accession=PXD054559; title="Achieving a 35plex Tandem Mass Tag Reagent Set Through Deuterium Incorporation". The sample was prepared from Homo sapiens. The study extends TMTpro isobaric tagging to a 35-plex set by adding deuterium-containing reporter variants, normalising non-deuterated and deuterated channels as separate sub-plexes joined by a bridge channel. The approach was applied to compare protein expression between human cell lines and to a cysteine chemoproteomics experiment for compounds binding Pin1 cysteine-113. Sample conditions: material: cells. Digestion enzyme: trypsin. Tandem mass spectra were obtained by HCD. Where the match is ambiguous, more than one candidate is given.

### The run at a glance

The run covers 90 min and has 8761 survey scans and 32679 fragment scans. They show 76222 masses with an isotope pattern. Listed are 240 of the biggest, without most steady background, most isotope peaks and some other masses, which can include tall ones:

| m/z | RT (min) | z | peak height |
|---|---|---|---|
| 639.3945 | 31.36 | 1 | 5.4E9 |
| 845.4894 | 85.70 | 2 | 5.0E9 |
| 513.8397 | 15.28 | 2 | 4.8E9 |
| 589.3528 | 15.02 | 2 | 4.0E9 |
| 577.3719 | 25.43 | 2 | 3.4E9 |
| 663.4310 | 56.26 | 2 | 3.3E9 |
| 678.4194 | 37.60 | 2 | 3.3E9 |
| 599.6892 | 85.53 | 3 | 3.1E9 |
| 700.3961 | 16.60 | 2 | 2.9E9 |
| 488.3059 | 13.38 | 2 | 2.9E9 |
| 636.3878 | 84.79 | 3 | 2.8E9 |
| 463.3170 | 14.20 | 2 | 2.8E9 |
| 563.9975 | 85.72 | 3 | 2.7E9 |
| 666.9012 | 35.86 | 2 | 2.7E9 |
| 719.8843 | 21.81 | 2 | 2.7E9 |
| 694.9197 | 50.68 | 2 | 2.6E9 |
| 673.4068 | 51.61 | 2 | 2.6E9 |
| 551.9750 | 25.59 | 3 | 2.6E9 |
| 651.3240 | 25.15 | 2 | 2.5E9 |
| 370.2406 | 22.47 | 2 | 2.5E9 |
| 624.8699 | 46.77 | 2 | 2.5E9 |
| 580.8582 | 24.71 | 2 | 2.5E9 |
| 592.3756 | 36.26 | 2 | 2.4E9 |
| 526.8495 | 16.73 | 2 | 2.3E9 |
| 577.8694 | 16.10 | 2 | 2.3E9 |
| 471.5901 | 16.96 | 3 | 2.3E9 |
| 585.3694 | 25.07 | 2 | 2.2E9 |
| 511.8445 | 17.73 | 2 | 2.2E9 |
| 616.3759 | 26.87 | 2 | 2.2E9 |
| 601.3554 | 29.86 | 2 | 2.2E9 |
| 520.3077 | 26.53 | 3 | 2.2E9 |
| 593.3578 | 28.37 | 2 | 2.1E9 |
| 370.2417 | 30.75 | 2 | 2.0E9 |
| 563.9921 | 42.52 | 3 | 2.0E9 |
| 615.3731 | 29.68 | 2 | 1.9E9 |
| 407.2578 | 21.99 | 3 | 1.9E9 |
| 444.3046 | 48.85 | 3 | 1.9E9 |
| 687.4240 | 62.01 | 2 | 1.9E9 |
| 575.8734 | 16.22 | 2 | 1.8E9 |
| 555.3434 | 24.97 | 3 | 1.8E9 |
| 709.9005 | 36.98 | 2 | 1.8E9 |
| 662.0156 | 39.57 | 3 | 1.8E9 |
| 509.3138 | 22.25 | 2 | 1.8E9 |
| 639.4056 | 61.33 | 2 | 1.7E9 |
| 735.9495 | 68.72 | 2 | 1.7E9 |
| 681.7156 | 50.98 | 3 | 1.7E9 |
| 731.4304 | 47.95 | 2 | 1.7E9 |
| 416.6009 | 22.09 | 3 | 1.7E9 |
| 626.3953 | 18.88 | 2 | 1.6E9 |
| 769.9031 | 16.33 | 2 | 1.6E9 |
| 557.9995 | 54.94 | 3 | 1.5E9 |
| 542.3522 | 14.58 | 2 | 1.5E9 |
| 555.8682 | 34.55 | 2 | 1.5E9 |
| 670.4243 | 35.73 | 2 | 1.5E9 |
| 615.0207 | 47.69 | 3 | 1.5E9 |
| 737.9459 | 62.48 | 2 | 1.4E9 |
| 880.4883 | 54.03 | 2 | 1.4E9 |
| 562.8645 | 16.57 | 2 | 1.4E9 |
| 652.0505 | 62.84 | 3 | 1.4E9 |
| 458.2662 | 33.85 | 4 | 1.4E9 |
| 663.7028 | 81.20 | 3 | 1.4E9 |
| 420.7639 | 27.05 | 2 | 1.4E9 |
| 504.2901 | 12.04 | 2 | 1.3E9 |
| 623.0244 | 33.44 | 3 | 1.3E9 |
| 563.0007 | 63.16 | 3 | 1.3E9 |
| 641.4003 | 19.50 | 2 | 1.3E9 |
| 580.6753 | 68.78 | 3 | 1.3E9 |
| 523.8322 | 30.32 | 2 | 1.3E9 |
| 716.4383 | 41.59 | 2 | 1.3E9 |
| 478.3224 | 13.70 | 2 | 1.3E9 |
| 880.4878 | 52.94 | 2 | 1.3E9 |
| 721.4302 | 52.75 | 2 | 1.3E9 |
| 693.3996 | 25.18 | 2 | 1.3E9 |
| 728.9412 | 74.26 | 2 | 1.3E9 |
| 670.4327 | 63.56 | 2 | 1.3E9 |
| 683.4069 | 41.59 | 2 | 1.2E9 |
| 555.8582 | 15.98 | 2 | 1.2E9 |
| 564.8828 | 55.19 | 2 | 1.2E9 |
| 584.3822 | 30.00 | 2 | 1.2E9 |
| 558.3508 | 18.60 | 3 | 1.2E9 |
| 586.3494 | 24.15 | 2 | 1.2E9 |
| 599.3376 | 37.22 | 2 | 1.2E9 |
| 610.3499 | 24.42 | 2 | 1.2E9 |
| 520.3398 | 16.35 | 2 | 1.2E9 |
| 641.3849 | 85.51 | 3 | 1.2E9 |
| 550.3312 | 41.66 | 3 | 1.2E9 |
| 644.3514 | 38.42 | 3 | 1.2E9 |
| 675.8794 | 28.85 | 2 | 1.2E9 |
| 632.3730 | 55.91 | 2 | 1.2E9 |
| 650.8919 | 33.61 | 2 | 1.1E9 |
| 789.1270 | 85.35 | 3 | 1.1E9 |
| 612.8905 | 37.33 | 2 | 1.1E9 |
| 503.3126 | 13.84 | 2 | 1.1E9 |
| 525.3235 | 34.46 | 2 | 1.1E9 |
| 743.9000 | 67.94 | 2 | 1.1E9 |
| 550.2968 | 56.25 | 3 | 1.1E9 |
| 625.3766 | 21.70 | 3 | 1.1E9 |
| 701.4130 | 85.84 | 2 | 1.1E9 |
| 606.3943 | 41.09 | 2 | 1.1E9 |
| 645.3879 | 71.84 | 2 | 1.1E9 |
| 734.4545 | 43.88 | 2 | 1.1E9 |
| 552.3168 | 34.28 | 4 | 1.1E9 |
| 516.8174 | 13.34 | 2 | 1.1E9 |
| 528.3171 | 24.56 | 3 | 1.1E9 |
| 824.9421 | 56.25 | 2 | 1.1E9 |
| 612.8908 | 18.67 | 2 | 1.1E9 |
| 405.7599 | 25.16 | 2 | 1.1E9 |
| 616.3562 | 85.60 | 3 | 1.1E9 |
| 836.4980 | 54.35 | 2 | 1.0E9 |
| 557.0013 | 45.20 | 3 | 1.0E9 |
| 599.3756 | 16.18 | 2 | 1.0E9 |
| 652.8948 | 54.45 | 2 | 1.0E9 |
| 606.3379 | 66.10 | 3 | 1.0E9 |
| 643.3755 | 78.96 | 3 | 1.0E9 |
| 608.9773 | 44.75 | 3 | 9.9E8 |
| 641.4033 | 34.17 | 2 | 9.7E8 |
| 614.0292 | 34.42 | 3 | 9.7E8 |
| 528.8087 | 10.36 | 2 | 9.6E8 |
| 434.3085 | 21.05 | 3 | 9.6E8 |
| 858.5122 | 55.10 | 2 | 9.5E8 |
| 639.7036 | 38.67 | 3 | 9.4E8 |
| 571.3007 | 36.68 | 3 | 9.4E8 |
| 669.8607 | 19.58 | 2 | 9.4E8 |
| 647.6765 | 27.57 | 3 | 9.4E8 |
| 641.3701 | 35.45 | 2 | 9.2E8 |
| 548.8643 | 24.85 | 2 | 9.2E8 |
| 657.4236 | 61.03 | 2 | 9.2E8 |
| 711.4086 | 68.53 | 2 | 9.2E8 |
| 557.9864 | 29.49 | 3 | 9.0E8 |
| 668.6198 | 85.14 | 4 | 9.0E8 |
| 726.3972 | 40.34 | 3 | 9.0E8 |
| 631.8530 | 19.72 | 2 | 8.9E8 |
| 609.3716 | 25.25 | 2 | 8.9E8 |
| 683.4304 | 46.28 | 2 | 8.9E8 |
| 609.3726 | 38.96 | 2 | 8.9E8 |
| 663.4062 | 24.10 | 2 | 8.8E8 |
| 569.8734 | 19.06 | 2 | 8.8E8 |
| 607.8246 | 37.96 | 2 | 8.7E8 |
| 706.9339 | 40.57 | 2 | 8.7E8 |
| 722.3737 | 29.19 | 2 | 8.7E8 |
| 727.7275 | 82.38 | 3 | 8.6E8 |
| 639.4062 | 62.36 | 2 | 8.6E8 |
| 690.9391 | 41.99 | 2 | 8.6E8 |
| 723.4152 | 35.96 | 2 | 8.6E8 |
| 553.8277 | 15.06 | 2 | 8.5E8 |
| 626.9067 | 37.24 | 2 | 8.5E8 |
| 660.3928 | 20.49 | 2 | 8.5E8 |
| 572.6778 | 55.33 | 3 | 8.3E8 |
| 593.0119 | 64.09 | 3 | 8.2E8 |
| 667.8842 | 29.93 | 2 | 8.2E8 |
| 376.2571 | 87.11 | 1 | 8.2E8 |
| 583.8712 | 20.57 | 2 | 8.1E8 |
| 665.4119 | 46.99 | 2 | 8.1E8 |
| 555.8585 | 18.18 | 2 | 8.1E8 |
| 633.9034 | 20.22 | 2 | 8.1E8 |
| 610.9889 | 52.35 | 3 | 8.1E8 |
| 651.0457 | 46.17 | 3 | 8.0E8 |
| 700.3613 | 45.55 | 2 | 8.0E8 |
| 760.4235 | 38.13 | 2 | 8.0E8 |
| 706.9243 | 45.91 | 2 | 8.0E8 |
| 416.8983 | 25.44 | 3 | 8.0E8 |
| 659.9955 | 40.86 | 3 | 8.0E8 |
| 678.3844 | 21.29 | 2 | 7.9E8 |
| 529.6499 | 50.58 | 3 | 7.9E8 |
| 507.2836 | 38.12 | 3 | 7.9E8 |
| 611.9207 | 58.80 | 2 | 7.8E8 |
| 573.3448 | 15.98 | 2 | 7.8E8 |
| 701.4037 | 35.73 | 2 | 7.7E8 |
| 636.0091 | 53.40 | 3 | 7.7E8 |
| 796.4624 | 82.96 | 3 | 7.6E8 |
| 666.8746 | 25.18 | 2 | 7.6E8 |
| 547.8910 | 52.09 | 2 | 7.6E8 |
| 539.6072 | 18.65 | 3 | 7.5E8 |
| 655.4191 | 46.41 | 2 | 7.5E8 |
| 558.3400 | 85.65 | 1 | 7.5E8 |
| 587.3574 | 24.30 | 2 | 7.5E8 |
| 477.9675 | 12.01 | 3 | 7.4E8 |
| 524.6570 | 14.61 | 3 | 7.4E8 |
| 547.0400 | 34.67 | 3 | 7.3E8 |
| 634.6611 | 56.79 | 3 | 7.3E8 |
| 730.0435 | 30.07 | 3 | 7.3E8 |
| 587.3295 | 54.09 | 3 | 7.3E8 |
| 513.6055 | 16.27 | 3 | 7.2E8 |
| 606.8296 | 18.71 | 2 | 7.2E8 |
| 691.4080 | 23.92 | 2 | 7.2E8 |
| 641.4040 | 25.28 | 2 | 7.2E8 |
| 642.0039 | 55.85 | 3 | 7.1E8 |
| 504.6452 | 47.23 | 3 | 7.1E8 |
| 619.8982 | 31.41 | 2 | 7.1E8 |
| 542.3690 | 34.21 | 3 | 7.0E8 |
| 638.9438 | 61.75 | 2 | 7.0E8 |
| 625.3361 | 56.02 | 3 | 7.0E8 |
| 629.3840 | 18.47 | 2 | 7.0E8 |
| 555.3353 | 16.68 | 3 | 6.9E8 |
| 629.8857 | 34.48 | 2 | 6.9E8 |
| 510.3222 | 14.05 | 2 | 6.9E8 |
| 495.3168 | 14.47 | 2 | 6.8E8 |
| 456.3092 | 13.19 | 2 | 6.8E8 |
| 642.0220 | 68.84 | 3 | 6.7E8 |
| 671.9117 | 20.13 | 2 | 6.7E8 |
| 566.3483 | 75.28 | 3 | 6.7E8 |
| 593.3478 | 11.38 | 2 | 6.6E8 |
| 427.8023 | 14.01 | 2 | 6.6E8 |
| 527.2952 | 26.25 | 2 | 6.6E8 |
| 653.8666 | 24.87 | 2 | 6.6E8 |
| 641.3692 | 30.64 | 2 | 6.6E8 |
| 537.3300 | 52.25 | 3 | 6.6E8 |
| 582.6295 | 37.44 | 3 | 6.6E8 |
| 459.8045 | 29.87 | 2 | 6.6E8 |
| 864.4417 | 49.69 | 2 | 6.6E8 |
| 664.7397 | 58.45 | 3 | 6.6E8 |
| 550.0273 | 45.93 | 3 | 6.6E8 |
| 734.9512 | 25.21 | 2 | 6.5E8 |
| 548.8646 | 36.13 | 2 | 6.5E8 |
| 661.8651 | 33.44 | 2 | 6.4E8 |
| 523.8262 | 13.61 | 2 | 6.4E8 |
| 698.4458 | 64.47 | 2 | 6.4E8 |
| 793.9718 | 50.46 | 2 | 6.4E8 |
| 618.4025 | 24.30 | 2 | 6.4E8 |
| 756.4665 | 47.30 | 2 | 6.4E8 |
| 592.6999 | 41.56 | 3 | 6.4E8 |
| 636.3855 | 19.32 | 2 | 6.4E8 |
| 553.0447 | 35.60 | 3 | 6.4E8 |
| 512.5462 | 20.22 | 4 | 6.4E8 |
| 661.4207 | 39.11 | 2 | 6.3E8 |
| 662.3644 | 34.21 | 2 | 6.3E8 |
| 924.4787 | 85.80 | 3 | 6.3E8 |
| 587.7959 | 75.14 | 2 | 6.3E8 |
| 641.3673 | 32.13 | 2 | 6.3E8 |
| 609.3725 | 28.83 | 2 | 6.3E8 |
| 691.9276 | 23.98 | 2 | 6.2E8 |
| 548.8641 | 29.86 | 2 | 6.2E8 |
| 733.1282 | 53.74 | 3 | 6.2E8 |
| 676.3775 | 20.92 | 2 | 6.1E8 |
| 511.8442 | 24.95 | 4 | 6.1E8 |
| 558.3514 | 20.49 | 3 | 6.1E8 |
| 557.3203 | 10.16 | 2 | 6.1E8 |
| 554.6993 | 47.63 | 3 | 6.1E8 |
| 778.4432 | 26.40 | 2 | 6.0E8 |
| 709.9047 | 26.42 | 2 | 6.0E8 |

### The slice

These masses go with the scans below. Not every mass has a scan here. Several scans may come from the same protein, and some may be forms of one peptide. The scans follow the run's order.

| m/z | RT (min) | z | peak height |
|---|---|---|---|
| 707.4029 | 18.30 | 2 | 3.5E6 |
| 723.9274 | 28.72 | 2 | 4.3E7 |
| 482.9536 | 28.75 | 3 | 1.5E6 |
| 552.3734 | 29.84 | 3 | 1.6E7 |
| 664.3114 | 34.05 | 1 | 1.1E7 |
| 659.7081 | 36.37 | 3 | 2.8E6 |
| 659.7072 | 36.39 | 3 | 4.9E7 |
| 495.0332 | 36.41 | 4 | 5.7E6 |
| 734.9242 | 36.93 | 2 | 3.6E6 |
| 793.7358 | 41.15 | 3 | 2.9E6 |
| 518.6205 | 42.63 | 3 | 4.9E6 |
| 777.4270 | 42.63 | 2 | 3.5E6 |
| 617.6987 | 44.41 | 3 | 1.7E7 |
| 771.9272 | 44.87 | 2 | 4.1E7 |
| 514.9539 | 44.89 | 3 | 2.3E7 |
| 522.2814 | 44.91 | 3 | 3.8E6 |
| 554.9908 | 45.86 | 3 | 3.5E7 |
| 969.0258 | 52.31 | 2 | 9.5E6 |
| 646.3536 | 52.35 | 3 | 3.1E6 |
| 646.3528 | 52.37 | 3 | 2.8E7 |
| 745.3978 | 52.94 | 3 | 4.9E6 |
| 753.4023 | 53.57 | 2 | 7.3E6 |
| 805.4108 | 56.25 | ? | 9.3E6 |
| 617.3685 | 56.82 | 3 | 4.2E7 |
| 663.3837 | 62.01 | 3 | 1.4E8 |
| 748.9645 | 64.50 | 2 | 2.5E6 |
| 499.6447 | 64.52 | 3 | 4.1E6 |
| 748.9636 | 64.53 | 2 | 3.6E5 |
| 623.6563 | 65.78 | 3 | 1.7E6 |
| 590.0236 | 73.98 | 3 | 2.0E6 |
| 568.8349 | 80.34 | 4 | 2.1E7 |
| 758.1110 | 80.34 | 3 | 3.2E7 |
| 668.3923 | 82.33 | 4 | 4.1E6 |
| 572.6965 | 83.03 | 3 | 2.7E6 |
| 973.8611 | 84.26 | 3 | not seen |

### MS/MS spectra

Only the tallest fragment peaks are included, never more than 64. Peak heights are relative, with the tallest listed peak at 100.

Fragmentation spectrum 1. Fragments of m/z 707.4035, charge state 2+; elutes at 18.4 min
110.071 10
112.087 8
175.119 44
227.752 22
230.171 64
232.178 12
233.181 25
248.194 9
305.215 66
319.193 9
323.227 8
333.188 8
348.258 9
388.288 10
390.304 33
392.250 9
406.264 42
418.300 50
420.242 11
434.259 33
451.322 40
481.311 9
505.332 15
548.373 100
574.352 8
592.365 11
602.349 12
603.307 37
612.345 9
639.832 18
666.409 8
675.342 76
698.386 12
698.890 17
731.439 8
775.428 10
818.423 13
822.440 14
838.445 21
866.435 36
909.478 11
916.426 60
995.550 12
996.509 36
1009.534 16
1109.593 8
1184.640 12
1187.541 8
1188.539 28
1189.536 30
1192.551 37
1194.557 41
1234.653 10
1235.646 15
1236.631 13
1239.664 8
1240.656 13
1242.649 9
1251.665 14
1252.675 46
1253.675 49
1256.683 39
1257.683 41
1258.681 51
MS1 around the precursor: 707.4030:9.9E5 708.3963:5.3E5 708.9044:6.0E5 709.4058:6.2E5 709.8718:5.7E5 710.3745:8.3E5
Best hit: [+304.2071]-ISSNC[+57.0215]PK[+304.2071]
Estimated confidence: good, 95%
Protein: Serine/threonine-protein kinase A-Raf (ARAF, P10398)
What each peak is: intact tag = 305.22, a1 = 390.30, b1 = 418.30, y1 = 451.32, b2 = 505.33, y2 = 548.37, b3-H2O = 574.35, b3 = 592.37, prec-NH3++ = 698.89, y4 = 822.44, a5 = 838.45, b5 = 866.44, y5 = 909.48, y6 = 996.51

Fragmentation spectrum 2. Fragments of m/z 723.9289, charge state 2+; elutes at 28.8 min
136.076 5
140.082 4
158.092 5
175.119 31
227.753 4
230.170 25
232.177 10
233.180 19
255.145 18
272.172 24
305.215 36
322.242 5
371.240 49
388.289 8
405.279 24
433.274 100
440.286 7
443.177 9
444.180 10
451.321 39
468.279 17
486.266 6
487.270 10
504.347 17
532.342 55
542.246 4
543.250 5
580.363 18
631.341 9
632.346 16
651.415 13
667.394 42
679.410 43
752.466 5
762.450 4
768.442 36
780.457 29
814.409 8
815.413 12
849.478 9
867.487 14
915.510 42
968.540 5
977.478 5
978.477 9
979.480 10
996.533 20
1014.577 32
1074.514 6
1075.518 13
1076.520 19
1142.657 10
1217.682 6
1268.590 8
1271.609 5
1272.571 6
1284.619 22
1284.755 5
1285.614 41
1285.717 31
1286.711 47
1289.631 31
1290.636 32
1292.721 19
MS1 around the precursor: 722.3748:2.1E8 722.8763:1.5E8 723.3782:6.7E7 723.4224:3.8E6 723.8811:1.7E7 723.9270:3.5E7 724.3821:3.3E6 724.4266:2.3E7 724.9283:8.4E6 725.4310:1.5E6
Best hit: [+304.2071]-QVFTSEK[+304.2071]
Estimated confidence: firm, 99%
Protein: Stalled ribosome sensor GCN1 (GCN1, Q92616)
What each peak is: intact tag = 305.22, a1 = 405.28, b1 = 433.27, y1 = 451.32, a2 = 504.35, b2 = 532.34, y2 = 580.36, a3 = 651.42, y3 = 667.39, b3 = 679.41, a4 = 752.47, b4-H2O = 762.45, y4 = 768.44, b4 = 780.46, b5-H2O = 849.48, b5 = 867.49, y5 = 915.51, a6 = 968.54, b6 = 996.53, y6 = 1014.58

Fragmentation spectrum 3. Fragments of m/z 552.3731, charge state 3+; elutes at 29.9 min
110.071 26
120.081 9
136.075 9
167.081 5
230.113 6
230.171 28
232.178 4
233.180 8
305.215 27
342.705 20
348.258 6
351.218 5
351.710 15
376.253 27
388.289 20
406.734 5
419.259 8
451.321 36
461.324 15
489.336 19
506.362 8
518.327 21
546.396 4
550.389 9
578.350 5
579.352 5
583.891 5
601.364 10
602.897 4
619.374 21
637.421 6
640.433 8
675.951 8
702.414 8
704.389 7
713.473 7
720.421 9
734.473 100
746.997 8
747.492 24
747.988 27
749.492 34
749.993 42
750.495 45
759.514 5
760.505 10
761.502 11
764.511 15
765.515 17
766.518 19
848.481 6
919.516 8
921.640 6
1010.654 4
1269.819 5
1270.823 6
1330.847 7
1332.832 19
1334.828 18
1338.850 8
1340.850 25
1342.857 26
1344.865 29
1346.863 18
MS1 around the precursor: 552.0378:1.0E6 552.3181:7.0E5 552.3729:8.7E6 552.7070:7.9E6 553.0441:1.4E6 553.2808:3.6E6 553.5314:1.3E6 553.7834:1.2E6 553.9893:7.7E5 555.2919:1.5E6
Best hit: [+304.2071]-ALK[+304.2071]PSVK[+304.2071]
Estimated confidence: firm, 99%
Protein: Serine racemase (SRR, Q9GZT4)
What each peak is: intact tag = 305.22, a1 = 348.26, b1 = 376.25, y1 = 451.32, b3++ = 461.32, b2 = 489.34, y2 = 550.39, y5++ = 583.89, b6++ = 602.90, y3 = 637.42, y6++ = 640.43, y4 = 734.47, b3 = 921.64

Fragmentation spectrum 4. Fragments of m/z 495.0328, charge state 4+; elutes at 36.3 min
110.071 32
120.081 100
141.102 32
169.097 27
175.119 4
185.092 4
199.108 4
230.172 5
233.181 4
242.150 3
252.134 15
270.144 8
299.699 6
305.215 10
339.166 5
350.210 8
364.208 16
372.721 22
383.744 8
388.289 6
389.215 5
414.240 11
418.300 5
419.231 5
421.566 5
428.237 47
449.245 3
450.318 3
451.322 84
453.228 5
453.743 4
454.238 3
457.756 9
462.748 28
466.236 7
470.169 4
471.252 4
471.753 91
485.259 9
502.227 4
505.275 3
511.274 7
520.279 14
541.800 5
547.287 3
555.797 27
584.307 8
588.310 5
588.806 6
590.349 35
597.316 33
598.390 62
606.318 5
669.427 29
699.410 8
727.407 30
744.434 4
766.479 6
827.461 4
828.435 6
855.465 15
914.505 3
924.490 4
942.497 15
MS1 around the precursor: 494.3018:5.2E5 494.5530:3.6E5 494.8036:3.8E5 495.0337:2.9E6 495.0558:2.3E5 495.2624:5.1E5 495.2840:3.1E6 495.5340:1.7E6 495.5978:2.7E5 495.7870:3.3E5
Best hit: [+304.2071]-LGDHQSPATPAFK[+304.2071]
Estimated confidence: firm, 99%
Protein: Gem-associated protein 5 (GEMIN5, Q8TEQ6)
What each peak is: H immonium = 110.07, F immonium = 120.08, int(PA-CO) = 141.10, int(PA) = 169.10, int(SP) = 185.09, int(TP) = 199.11, int(PAT-H2O) = 252.13, int(PAT) = 270.14, y2++ = 299.70, intact tag = 305.22, b4++ = 364.21, y4++ = 383.74, b1 = 418.30, b5-H2O++ = 419.23, b5++ = 428.24, y1 = 451.32, b6-H2O++ = 462.75, b6++ = 471.75, b7-H2O++ = 511.27, b7++ = 520.28, b8-NH3++ = 547.29, b8++ = 555.80, b3 = 590.35, b9-H2O++ = 597.32, y2 = 598.39, b9++ = 606.32, y3 = 669.43, a4 = 699.41, b4 = 727.41, y4 = 766.48, b5 = 855.47, a6 = 914.51, b6-H2O = 924.49, b6 = 942.50

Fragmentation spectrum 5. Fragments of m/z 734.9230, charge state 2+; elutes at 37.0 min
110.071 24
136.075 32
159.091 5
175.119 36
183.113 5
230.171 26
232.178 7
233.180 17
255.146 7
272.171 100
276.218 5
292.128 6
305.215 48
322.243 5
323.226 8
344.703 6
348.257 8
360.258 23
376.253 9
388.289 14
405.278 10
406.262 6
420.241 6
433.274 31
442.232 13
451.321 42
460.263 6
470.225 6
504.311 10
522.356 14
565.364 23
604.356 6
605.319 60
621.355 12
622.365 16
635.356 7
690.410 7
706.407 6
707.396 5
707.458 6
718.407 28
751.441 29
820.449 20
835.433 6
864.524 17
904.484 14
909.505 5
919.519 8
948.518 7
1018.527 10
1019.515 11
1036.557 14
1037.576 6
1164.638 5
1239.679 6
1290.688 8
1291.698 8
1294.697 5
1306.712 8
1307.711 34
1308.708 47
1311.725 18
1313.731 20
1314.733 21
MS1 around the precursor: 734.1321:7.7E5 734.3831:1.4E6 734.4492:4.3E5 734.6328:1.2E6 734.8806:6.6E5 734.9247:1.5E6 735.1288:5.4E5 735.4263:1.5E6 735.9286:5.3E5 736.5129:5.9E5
Best hit: [+304.2071]-QGDIWNK[+304.2071]
Estimated confidence: firm, 98%
Protein: Stalled ribosome sensor GCN1 (GCN1, Q92616)
What each peak is: W immonium = 159.09, intact tag = 305.22, a1 = 405.28, b1 = 433.27, y1 = 451.32, y2 = 565.36, b3 = 605.32, a4 = 690.41, b4 = 718.41, y3 = 751.44, y4 = 864.52, b5 = 904.48, b6 = 1018.53, y6 = 1036.56

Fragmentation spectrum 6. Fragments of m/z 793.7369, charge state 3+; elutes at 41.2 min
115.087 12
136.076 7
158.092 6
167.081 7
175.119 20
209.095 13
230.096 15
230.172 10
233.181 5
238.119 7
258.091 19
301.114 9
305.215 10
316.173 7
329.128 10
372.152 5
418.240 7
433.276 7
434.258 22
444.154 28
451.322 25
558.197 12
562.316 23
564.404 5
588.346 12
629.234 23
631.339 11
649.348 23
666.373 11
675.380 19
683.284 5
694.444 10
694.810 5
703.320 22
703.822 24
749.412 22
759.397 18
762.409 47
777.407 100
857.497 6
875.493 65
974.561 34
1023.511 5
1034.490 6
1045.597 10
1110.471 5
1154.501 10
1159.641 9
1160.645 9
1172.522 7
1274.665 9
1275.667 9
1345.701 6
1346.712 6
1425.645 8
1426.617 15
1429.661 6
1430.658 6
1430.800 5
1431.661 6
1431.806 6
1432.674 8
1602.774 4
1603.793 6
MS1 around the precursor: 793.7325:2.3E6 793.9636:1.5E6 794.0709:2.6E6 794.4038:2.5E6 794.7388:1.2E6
Best hit: [+304.2071]-EQSQPC[+57.0215]ADNAVLSSGLTAAR
Estimated confidence: firm, 99%
Protein: Casein kinase II subunit alpha' (CSNK2A2, P19784)
What each peak is: y1-NH3 = 158.09, y1 = 175.12, int(PC[+57.0215]-CO) = 230.10, int(PC[+57.0215]) = 258.09, int(ADN) = 301.11, intact tag = 305.22, int(PC[+57.0215]A) = 329.13, int(ADNA) = 372.15, y4 = 418.24, b1 = 434.26, int(PC[+57.0215]AD) = 444.15, int(PC[+57.0215]ADN) = 558.20, b2 = 562.32, y6 = 588.35, int(PC[+57.0215]ADNA) = 629.23, b3-H2O = 631.34, b3 = 649.35, y7 = 675.38, a4 = 749.41, b4-H2O = 759.40, y8 = 762.41, b4 = 777.41, y9 = 875.49, y10 = 974.56, b6 = 1034.49, y11 = 1045.60, y12 = 1159.64, y12 isotope = 1160.65, y13 = 1274.67, y13 isotope = 1275.67, y14 = 1345.70, y14 isotope = 1346.71, y16 = 1602.77

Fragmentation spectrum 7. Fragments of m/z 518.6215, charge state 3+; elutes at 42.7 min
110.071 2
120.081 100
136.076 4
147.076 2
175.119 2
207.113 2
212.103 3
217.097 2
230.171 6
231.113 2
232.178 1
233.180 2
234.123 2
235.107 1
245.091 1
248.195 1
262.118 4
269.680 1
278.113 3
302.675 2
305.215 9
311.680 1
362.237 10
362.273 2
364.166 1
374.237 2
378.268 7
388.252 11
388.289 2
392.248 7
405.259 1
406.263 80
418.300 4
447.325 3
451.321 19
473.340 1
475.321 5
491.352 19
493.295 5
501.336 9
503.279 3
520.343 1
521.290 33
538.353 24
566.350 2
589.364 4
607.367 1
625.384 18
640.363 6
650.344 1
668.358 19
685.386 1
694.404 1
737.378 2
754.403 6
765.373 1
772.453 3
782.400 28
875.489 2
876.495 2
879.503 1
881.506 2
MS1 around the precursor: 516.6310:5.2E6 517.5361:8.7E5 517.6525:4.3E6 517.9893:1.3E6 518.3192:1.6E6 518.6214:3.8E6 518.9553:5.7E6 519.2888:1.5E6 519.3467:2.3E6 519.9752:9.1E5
Best hit: [+304.2071]-SEFNFSSK[+304.2071]
Estimated confidence: firm, 99%
Protein: Centromere protein I (CENPI, Q92674)
What each peak is: F immonium = 120.08, int(FS-CO) = 207.11, int(FS-H2O) = 217.10, int(FN-CO) = 234.12, int(FS) = 235.11, int(FN) = 262.12, y2++ = 269.68, intact tag = 305.22, b1 = 392.25, y1 = 451.32, a2 = 493.30, b2-H2O = 503.28, y2-H2O = 520.34, b2 = 521.29, y2 = 538.35, y3 = 625.38, a3 = 640.36, b3-H2O = 650.34, b3 = 668.36, a4 = 754.40, b4-NH3 = 765.37, y4 = 772.45, b4 = 782.40

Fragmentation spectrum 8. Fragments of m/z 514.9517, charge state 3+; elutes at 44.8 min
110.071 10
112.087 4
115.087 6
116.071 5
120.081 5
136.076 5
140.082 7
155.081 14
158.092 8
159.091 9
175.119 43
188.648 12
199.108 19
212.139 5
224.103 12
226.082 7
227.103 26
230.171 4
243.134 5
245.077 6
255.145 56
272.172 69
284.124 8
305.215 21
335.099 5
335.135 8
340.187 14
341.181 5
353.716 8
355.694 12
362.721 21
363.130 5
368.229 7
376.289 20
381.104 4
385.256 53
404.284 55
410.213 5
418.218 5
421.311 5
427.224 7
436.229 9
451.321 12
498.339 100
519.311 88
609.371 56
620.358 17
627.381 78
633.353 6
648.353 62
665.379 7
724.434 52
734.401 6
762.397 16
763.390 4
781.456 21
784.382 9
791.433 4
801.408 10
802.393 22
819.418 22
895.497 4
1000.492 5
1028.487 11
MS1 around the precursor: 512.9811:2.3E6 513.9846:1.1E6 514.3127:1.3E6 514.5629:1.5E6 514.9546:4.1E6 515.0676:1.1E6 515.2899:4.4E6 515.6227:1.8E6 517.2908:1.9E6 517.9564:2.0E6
Best hit: [+304.2071]-VDENGPELLPR
Estimated confidence: firm, 99%
Protein: Stalled ribosome sensor GCN1 (GCN1, Q92616)
What each peak is: R-NH3 immonium = 112.09, int(GP) = 155.08, y1-NH3 = 158.09, y1 = 175.12, int(PE-CO) = 199.11, int(PE) = 227.10, int(EL) = 243.13, int(DE) = 245.08, y2-NH3 = 255.15, y2 = 272.17, int(GPE) = 284.12, intact tag = 305.22, int(PEL) = 340.19, y6-H2O++ = 353.72, y6++ = 362.72, y3-NH3 = 368.23, a1 = 376.29, y3 = 385.26, b1 = 404.28, y4 = 498.34, b2 = 519.31, y5-H2O = 609.37, a3 = 620.36, y5 = 627.38, b3 = 648.35, y6 = 724.43, a4 = 734.40, b4 = 762.40, y7 = 781.46, b5-H2O = 801.41, b5-NH3 = 802.39, b5 = 819.42, y8 = 895.50, b7-NH3 = 1028.49

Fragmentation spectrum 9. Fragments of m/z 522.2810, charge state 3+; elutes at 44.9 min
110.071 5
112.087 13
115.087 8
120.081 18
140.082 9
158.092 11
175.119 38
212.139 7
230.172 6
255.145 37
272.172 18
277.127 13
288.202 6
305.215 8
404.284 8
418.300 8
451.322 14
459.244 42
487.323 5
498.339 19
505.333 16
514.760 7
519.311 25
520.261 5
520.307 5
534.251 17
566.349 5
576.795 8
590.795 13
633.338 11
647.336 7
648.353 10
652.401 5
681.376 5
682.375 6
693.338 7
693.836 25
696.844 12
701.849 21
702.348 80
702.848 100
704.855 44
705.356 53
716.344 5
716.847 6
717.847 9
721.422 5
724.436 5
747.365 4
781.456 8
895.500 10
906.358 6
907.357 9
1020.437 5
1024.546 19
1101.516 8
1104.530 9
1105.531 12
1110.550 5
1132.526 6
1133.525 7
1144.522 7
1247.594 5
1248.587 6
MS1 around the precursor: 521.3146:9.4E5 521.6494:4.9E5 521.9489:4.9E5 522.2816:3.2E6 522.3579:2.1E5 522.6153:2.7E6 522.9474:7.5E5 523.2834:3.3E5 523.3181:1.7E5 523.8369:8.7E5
Best hit: no reliable match

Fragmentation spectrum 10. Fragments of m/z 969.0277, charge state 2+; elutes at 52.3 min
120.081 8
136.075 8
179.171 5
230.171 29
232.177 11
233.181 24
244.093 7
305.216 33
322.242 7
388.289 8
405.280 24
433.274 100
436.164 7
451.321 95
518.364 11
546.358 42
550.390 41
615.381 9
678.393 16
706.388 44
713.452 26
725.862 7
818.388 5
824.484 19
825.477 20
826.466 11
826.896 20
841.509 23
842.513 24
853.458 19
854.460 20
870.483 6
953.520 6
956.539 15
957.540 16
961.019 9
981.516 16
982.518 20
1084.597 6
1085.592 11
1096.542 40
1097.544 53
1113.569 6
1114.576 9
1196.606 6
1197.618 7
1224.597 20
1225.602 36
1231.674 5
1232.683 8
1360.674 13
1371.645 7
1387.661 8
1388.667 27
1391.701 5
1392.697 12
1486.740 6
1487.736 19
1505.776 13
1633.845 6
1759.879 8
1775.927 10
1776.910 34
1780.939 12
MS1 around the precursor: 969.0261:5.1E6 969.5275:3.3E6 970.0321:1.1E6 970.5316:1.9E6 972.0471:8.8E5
Best hit: [+304.2071]-QLC[+57.0215]FQDQYVK[+304.2071]
Estimated confidence: firm, 99%
Protein: Gem-associated protein 5 (GEMIN5, Q8TEQ6)
What each peak is: F immonium = 120.08, Y immonium = 136.08, int(QD) = 244.09, intact tag = 305.22, a1 = 405.28, b1 = 433.27, int(C[+57.0215]FQ) = 436.16, y1 = 451.32, a2 = 518.36, b2 = 546.36, y2 = 550.39, a3 = 678.39, b3 = 706.39, y3 = 713.45, y4-NH3 = 824.48, y4 = 841.51, y4 isotope = 842.51, b4 = 853.46, b4 isotope = 854.46, a5 = 953.52, y5 = 956.54, y5 isotope = 957.54, b5 = 981.52, y6 = 1084.60, b6 = 1096.54, b6 isotope = 1097.54, a7 = 1196.61, a7 isotope = 1197.62, b7 = 1224.60, y7 = 1231.67, b8 = 1387.66, y8 = 1391.70, b9 = 1486.74

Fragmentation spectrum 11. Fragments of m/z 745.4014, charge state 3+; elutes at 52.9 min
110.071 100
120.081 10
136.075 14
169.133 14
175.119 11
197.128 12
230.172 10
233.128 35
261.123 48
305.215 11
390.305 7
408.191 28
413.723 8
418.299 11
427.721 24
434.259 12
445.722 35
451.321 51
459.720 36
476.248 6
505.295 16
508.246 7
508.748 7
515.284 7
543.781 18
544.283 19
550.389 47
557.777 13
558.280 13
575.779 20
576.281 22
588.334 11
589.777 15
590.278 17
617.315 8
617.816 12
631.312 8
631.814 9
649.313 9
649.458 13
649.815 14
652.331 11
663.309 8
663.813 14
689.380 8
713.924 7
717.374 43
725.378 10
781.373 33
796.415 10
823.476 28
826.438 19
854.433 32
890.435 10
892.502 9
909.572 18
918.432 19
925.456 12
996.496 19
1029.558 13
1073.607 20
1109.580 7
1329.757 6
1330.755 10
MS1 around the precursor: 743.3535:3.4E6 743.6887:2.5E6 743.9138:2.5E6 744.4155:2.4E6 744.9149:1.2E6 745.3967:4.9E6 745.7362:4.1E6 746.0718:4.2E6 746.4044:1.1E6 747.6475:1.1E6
Best hit: [+304.2071]-EAM[+15.9949]EHPYFYPVVK[+304.2071]
Estimated confidence: firm, 99%
Protein: Casein kinase II subunit alpha' (CSNK2A2, P19784)
What each peak is: H immonium = 110.07, F immonium = 120.08, Y immonium = 136.08, intact tag = 305.22, int(PYF) = 408.19, b1 = 434.26, y1 = 451.32, b5++ = 459.72, b2 = 505.30, b6++ = 508.25, b6++ isotope = 508.75, y2 = 550.39, b3-CH4SO = 588.33, b7++ = 589.78, b7++ isotope = 590.28, y3 = 649.46, b3 = 652.33, b8++ = 663.31, b4-CH4SO = 717.37, b4 = 781.37, b5-CH4SO = 854.43, a5 = 890.44, y5 = 909.57, b5 = 918.43

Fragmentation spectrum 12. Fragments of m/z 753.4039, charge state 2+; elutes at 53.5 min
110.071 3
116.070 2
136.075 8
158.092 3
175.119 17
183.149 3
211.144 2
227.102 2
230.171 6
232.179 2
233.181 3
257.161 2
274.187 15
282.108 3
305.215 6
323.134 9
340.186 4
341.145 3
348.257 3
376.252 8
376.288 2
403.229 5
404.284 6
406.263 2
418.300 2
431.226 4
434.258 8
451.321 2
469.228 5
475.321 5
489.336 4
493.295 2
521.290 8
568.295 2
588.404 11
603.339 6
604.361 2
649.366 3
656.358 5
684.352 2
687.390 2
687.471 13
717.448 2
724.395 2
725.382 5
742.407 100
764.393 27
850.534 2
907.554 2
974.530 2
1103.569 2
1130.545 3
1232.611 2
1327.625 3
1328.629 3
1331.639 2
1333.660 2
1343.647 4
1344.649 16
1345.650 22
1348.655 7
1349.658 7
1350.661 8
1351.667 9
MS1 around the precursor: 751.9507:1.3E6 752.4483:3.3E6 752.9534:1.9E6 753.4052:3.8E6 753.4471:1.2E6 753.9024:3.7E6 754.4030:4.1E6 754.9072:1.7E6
Best hit: [+304.2071]-ALC[+57.0215]DPLEEVR
Estimated confidence: firm, 99%
Protein: Stalled ribosome sensor GCN1 (GCN1, Q92616)
What each peak is: y1-NH3 = 158.09, y1 = 175.12, int(PL-CO) = 183.15, int(PL) = 211.14, y2-NH3 = 257.16, y2 = 274.19, intact tag = 305.22, int(PLE) = 340.19, a1 = 348.26, b1 = 376.25, y3 = 403.23, int(PLEE) = 469.23, b2 = 489.34, int(PLEEV) = 568.30, b3 = 649.37, y6-H2O = 724.40, y6-NH3 = 725.38, y6 = 742.41, b4 = 764.39, b6 = 974.53, b7 = 1103.57, y9 = 1130.55, b8 = 1232.61

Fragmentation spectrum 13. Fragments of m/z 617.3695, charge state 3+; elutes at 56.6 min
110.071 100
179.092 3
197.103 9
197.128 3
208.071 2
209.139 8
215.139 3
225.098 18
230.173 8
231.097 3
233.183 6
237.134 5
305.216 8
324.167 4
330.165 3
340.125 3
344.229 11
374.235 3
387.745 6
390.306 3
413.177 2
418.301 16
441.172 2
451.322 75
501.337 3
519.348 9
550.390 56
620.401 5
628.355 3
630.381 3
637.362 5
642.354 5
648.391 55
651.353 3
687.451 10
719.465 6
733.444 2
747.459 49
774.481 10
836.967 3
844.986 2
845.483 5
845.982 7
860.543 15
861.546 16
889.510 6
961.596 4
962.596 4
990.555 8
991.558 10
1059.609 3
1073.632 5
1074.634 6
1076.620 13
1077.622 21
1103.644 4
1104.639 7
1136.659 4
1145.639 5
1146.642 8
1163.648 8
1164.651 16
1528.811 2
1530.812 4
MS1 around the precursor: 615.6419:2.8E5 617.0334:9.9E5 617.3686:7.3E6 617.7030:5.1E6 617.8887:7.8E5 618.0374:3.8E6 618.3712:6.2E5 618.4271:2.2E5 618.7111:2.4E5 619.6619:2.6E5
Best hit: [+304.2071]-LTEVLTDSHVK[+304.2071]
Estimated confidence: firm, 99%
Protein: Stalled ribosome sensor GCN1 (GCN1, Q92616)
What each peak is: H immonium = 110.07, int(SH-CO) = 197.10, int(LT-H2O) = 197.13, int(HV-CO) = 209.14, int(LT) = 215.14, int(SH) = 225.10, int(TE) = 231.10, int(HV) = 237.13, intact tag = 305.22, int(SHV) = 324.17, int(TEV) = 330.17, int(DSH) = 340.13, y3++ = 344.23, y4++ = 387.75, a1 = 390.31, b1 = 418.30, int(TDSH) = 441.17, y1 = 451.32, b2-H2O = 501.34, b2 = 519.35, y2 = 550.39, a3 = 620.40, b3-H2O = 630.38, b3 = 648.39, y3 = 687.45, a4 = 719.47, b4 = 747.46, y4 = 774.48, b5 = 860.54, b5 isotope = 861.55, y5 = 889.51, b6 = 961.60, b6 isotope = 962.60, y6 = 990.56, b7 = 1076.62, y7 = 1103.64, b8-H2O = 1145.64, b8 = 1163.65

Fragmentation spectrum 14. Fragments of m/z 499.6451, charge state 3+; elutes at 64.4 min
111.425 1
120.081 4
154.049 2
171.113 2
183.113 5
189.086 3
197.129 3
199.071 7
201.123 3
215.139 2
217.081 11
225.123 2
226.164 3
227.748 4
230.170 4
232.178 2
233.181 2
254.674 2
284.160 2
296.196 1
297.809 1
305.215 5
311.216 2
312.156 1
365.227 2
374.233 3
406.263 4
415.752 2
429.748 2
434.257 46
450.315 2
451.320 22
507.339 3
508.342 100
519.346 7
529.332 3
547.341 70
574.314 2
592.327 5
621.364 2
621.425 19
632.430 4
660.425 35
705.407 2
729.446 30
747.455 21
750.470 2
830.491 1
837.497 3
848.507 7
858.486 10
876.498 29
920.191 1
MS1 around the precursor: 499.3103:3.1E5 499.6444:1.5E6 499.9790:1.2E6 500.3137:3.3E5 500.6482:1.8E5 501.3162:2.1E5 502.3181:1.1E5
Best hit: [+304.2071]-EILSELGK[+304.2071]
Estimated confidence: firm, 99%
Protein: Stalled ribosome sensor GCN1 (GCN1, Q92616)
What each peak is: int(LG) = 171.11, int(LS-H2O) = 183.11, int(SE-CO) = 189.09, int(SE-H2O) = 199.07, int(LS) = 201.12, int(SE) = 217.08, y1++ = 226.16, y2++ = 254.67, intact tag = 305.22, y3++ = 311.22, a1 = 406.26, b1 = 434.26, y1 = 451.32, y2 = 508.34, a2 = 519.35, b2-H2O = 529.33, b2 = 547.34, y3 = 621.43, a3 = 632.43, b3 = 660.43, b4-H2O = 729.45, b4 = 747.46, y4 = 750.47, y5 = 837.50, a5 = 848.51, b5-H2O = 858.49, b5 = 876.50

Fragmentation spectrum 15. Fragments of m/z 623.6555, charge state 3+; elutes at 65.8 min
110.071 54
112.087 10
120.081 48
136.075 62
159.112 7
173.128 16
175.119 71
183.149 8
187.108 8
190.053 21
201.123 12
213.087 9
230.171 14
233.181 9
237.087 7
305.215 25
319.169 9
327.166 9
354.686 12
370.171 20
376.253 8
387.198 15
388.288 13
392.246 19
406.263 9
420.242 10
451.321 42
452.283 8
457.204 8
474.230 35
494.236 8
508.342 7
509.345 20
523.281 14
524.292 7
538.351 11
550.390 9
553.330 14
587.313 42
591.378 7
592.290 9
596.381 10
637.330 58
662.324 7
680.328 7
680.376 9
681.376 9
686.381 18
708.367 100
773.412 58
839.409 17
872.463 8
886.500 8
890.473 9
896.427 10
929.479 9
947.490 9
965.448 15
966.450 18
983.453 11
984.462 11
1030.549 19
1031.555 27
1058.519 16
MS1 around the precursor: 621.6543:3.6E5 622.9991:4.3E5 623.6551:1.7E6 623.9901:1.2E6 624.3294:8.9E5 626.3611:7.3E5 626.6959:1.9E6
Best hit: [+304.2071]-SMNAMGSLSVLSPDR
Estimated confidence: firm, 99%
Protein: Stalled ribosome sensor GCN1 (GCN1, Q92616)
What each peak is: R-NH3 immonium = 112.09, int(SV-CO) = 159.11, int(SL-CO) = 173.13, y1 = 175.12, int(SV) = 187.11, int(SL) = 201.12, int(PD) = 213.09, intact tag = 305.22, y3-NH3 = 370.17, y3 = 387.20, b1 = 392.25, y4-NH3 = 457.20, y4 = 474.23, b2 = 523.28, y5 = 587.31, b3 = 637.33, a4 = 680.38, y6 = 686.38, b4 = 708.37, y7 = 773.41, b5 = 839.41, y8 = 886.50, b6 = 896.43, b7-H2O = 965.45, b7-H2O isotope = 966.45, b7 = 983.45, b7 isotope = 984.46, y10 = 1030.55

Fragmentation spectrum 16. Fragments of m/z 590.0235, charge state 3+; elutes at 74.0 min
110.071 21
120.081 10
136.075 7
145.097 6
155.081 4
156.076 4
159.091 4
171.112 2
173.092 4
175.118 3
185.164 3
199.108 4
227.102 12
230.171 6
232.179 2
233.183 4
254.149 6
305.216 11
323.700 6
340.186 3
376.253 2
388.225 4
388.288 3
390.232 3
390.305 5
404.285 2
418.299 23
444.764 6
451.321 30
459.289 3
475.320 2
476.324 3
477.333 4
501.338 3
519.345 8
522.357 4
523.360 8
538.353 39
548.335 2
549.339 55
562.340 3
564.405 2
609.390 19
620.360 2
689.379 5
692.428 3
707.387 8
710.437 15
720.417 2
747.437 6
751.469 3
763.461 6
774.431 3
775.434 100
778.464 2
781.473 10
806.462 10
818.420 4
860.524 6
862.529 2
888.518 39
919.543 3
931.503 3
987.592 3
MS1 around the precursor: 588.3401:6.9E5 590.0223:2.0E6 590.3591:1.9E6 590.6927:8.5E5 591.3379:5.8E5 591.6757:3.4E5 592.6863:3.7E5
Best hit: [+304.2071]-LMPEIVATASK[+304.2071]
Estimated confidence: firm, 99%
Protein: Stalled ribosome sensor GCN1 (GCN1, Q92616)
What each peak is: int(AT-CO) = 145.10, int(AT-H2O) = 155.08, int(VA) = 171.11, int(AT) = 173.09, int(PE-CO) = 199.11, int(PE) = 227.10, intact tag = 305.22, int(PEI) = 340.19, a1 = 390.31, b1 = 418.30, y1 = 451.32, y2 = 538.35, b2 = 549.34, y3 = 609.39, y4-H2O = 692.43, y4 = 710.44, a4 = 747.44, y5-H2O = 763.46, b4 = 775.43, y5 = 781.47, a5 = 860.52, y6-H2O = 862.53, b5 = 888.52, b6 = 987.59

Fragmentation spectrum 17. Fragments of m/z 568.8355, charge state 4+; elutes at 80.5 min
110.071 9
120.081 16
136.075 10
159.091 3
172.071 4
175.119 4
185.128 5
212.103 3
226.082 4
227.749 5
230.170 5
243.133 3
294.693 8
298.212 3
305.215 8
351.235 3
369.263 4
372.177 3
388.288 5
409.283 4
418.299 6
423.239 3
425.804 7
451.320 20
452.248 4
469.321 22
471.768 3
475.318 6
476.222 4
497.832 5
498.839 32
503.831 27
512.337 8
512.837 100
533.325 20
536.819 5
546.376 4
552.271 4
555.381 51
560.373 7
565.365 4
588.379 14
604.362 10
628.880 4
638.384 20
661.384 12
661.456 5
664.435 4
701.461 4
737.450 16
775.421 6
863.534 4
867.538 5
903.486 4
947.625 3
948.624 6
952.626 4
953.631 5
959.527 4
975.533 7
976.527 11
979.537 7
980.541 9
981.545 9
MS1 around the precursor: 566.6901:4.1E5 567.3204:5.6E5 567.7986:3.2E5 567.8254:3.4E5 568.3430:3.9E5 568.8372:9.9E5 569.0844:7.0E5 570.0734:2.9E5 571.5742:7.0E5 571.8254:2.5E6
Best hit: [+304.2071]-LDAGNQLALIEELHK[+304.2071]
Estimated confidence: firm, 99%
Protein: Stalled ribosome sensor GCN1 (GCN1, Q92616)
What each peak is: H immonium = 110.07, y2++ = 294.69, int(LAL) = 298.21, intact tag = 305.22, y3++ = 351.24, int(IEE) = 372.18, b1 = 418.30, y1 = 451.32, y5-NH3++ = 471.77, b2 = 533.33, y6++ = 536.82, y2 = 588.38, b3 = 604.36, y8++ = 628.88, b4 = 661.38, y3 = 701.46, b5 = 775.42, b6 = 903.49

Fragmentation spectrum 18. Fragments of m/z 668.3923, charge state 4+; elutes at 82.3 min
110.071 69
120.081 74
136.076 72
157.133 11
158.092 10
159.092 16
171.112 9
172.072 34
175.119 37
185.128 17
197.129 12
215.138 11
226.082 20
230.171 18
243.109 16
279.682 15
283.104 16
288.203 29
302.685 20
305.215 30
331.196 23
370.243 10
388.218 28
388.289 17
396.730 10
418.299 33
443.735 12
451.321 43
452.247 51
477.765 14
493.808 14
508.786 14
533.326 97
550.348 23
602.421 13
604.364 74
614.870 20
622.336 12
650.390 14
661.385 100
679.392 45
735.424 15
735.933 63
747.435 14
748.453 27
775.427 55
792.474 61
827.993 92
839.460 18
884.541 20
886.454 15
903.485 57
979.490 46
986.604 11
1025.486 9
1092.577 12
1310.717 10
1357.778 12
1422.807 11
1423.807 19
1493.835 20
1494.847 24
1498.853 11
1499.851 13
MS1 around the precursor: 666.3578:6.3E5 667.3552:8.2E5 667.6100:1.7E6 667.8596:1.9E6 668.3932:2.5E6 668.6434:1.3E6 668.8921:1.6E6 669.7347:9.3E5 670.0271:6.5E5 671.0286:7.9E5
Against scan 17, this peptide measures about 398.23 Da heavier. The peaks in common include that scan's b1, b2, b3, b4, b5 and b6. Moved by the same mass, divided by the ion's charge: that scan's y2 to 986.60 (y5 here), y2++ to 493.81 (y5++ here), y3++ to 550.35 (y6++ here), y6++ to 735.93 (y9++ here), y8++ to 827.99 (y11++ here).
Best hit: [+304.2071]-LDAGNQLALIEELHK[+304.2071]EIR
Estimated confidence: firm, 99%
Protein: Stalled ribosome sensor GCN1 (GCN1, Q92616)
What each peak is: H immonium = 110.07, int(LA-CO) = 157.13, y1-NH3 = 158.09, int(GN) = 172.07, y1 = 175.12, int(LA) = 185.13, int(NQ) = 243.11, y2 = 288.20, intact tag = 305.22, b1 = 418.30, y5++ = 493.81, b2 = 533.33, y6++ = 550.35, b3 = 604.36, y7++ = 614.87, b4 = 661.39, y8++ = 679.39, y9++ = 735.93, a5 = 747.44, b5 = 775.43, y10++ = 792.47, y11++ = 827.99, y12++ = 884.54, b6-NH3 = 886.45, b6 = 903.49, y5 = 986.60, y8 = 1357.78

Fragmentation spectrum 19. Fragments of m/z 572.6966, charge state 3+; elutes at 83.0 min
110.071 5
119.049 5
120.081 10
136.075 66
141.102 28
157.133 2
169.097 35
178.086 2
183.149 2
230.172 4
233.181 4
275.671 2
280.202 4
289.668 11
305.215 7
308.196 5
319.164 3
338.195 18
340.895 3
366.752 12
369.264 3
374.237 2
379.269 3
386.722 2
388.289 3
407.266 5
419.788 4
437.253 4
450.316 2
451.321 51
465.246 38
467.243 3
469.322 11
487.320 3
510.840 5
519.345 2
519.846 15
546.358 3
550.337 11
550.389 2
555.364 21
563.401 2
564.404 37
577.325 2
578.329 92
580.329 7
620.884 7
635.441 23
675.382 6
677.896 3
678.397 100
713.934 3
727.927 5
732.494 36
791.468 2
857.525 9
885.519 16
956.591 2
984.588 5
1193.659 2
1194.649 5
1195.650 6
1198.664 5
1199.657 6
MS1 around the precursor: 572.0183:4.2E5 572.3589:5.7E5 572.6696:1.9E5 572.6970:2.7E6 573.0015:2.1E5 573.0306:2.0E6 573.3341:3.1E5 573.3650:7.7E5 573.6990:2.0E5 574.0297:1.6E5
Best hit: [+304.2071]-C[+57.0215]LPPLVPAIK[+304.2071]
Estimated confidence: firm, 99%
Protein: Stalled ribosome sensor GCN1 (GCN1, Q92616)
What each peak is: int(PA-CO) = 141.10, int(PA) = 169.10, intact tag = 305.22, int(LPP) = 308.20, y4++ = 366.75, int(PPLV) = 407.27, a1 = 437.25, y1 = 451.32, b1 = 465.25, a2 = 550.34, y2 = 564.40, b2 = 578.33, y3 = 635.44, b3 = 675.38, y4 = 732.49, a5 = 857.53, b5 = 885.52, a6 = 956.59, b6 = 984.59

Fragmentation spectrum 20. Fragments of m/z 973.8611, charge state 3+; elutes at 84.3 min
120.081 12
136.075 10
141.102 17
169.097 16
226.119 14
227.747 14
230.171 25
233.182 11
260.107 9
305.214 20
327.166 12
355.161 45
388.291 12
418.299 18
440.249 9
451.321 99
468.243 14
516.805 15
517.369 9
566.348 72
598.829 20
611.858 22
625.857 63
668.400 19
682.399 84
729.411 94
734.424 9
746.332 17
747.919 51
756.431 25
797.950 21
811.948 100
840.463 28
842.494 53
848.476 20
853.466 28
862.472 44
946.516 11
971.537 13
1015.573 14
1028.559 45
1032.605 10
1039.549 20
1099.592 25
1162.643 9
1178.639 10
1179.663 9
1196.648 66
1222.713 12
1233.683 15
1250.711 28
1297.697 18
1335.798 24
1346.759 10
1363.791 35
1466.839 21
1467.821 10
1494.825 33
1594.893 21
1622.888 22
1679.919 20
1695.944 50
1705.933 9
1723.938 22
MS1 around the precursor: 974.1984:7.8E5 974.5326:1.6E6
Best hit: [+304.2071]-LVTREEFAIMQTPAGELYDK[+304.2071]
Estimated confidence: firm, 99%
Protein: Stalled ribosome sensor GCN1 (GCN1, Q92616)
What each peak is: F immonium = 120.08, Y immonium = 136.08, int(PA-CO) = 141.10, int(PA) = 169.10, int(PAG) = 226.12, int(MQ) = 260.11, intact tag = 305.21, int(QTP) = 327.17, int(PAGE) = 355.16, b1 = 418.30, y1 = 451.32, int(PAGEL) = 468.24, b6++ = 516.81, b2 = 517.37, y2 = 566.35, y8++ = 598.83, b8++ = 625.86, b9++ = 682.40, y3 = 729.41, b10++ = 747.92, b11++ = 811.95, y4 = 842.49, b12-H2O++ = 853.47, b12++ = 862.47, b14++ = 946.52, y5 = 971.54, b6-NH3 = 1015.57, y6 = 1028.56, b6 = 1032.61, b16++ = 1039.55, y7 = 1099.59, b7-NH3 = 1162.64, y8-H2O = 1178.64, b7 = 1179.66, y8 = 1196.65, a8 = 1222.71, b8-NH3 = 1233.68, b8 = 1250.71, y9 = 1297.70, a9 = 1335.80, b9-NH3 = 1346.76, b9 = 1363.79, a10 = 1466.84, b10 = 1494.83, a11 = 1594.89, b11 = 1622.89, a12 = 1695.94, b12-H2O = 1705.93, b12 = 1723.94

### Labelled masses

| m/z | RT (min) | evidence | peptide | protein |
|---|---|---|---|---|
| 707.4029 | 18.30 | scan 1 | [+304.2071]-ISSNC[+57.0215]PK[+304.2071] | ARAF |
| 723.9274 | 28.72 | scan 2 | [+304.2071]-QVFTSEK[+304.2071] | GCN1 |
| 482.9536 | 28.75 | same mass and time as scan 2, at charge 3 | [+304.2071]-QVFTSEK[+304.2071] | GCN1 |
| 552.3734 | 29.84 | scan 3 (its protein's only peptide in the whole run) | [+304.2071]-ALK[+304.2071]PSVK[+304.2071] | SRR (rests on one peptide) |
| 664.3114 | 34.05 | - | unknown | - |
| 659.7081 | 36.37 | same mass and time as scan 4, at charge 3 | [+304.2071]-LGDHQSPATPAFK[+304.2071] | GEMIN5 |
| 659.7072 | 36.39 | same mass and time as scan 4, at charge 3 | [+304.2071]-LGDHQSPATPAFK[+304.2071] | GEMIN5 |
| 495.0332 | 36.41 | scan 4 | [+304.2071]-LGDHQSPATPAFK[+304.2071] | GEMIN5 |
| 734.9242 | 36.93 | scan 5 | [+304.2071]-QGDIWNK[+304.2071] | GCN1 |
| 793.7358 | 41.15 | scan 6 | [+304.2071]-EQSQPC[+57.0215]ADNAVLSSGLTAAR | CSNK2A2 |
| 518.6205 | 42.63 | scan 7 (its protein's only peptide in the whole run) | [+304.2071]-SEFNFSSK[+304.2071] | CENPI (rests on one peptide) |
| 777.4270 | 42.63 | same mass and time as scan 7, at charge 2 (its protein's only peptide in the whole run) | [+304.2071]-SEFNFSSK[+304.2071] | CENPI (rests on one peptide) |
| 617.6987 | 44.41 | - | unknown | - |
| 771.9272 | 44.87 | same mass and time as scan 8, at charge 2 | [+304.2071]-VDENGPELLPR | GCN1 |
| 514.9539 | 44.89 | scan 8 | [+304.2071]-VDENGPELLPR | GCN1 |
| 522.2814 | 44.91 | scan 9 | unknown | - |
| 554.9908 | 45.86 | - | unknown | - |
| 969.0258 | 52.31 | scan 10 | [+304.2071]-QLC[+57.0215]FQDQYVK[+304.2071] | GEMIN5 |
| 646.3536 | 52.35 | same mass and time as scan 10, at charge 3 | [+304.2071]-QLC[+57.0215]FQDQYVK[+304.2071] | GEMIN5 |
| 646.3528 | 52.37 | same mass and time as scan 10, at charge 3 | [+304.2071]-QLC[+57.0215]FQDQYVK[+304.2071] | GEMIN5 |
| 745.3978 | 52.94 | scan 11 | [+304.2071]-EAM[+15.9949]EHPYFYPVVK[+304.2071] | CSNK2A2 |
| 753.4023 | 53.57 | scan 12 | [+304.2071]-ALC[+57.0215]DPLEEVR | GCN1 |
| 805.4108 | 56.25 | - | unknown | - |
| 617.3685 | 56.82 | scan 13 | [+304.2071]-LTEVLTDSHVK[+304.2071] | GCN1 |
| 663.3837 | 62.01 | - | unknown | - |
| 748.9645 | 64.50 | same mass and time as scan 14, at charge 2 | [+304.2071]-EILSELGK[+304.2071] | GCN1 |
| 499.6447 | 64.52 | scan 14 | [+304.2071]-EILSELGK[+304.2071] | GCN1 |
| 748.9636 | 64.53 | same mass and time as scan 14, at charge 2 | [+304.2071]-EILSELGK[+304.2071] | GCN1 |
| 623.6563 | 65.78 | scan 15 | [+304.2071]-SMNAMGSLSVLSPDR | GCN1 |
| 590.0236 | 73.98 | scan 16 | [+304.2071]-LMPEIVATASK[+304.2071] | GCN1 |
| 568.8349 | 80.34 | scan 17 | [+304.2071]-LDAGNQLALIEELHK[+304.2071] | GCN1 |
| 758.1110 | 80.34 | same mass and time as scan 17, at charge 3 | [+304.2071]-LDAGNQLALIEELHK[+304.2071] | GCN1 |
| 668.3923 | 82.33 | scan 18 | [+304.2071]-LDAGNQLALIEELHK[+304.2071]EIR | GCN1 |
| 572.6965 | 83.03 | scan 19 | [+304.2071]-C[+57.0215]LPPLVPAIK[+304.2071] | GCN1 |
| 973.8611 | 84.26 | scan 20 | [+304.2071]-LVTREEFAIMQTPAGELYDK[+304.2071] | GCN1 |

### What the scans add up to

- Scans 2, 5, 8, 12, 13, 14, 15, 16, 17, 18, 19 and 20: 12 peptides of Stalled ribosome sensor GCN1 (GCN1, Q92616). These scans cover residues 28-35, 135-141, 523-529, 723-737, 757-776, 1027-1037, 1362-1371, 1543-1553, 1735-1745, 2013-2022 and 2223-2240 of its 2671 residues.
- Scans 4 and 10: 2 peptides of Gem-associated protein 5 (GEMIN5, Q8TEQ6). These scans cover residues 971-980 and 1262-1274 of its 1508 residues.
- Scans 6 and 11: 2 peptides of Casein kinase II subunit alpha' (CSNK2A2, P19784). These scans cover residues 318-350 of its 350 residues.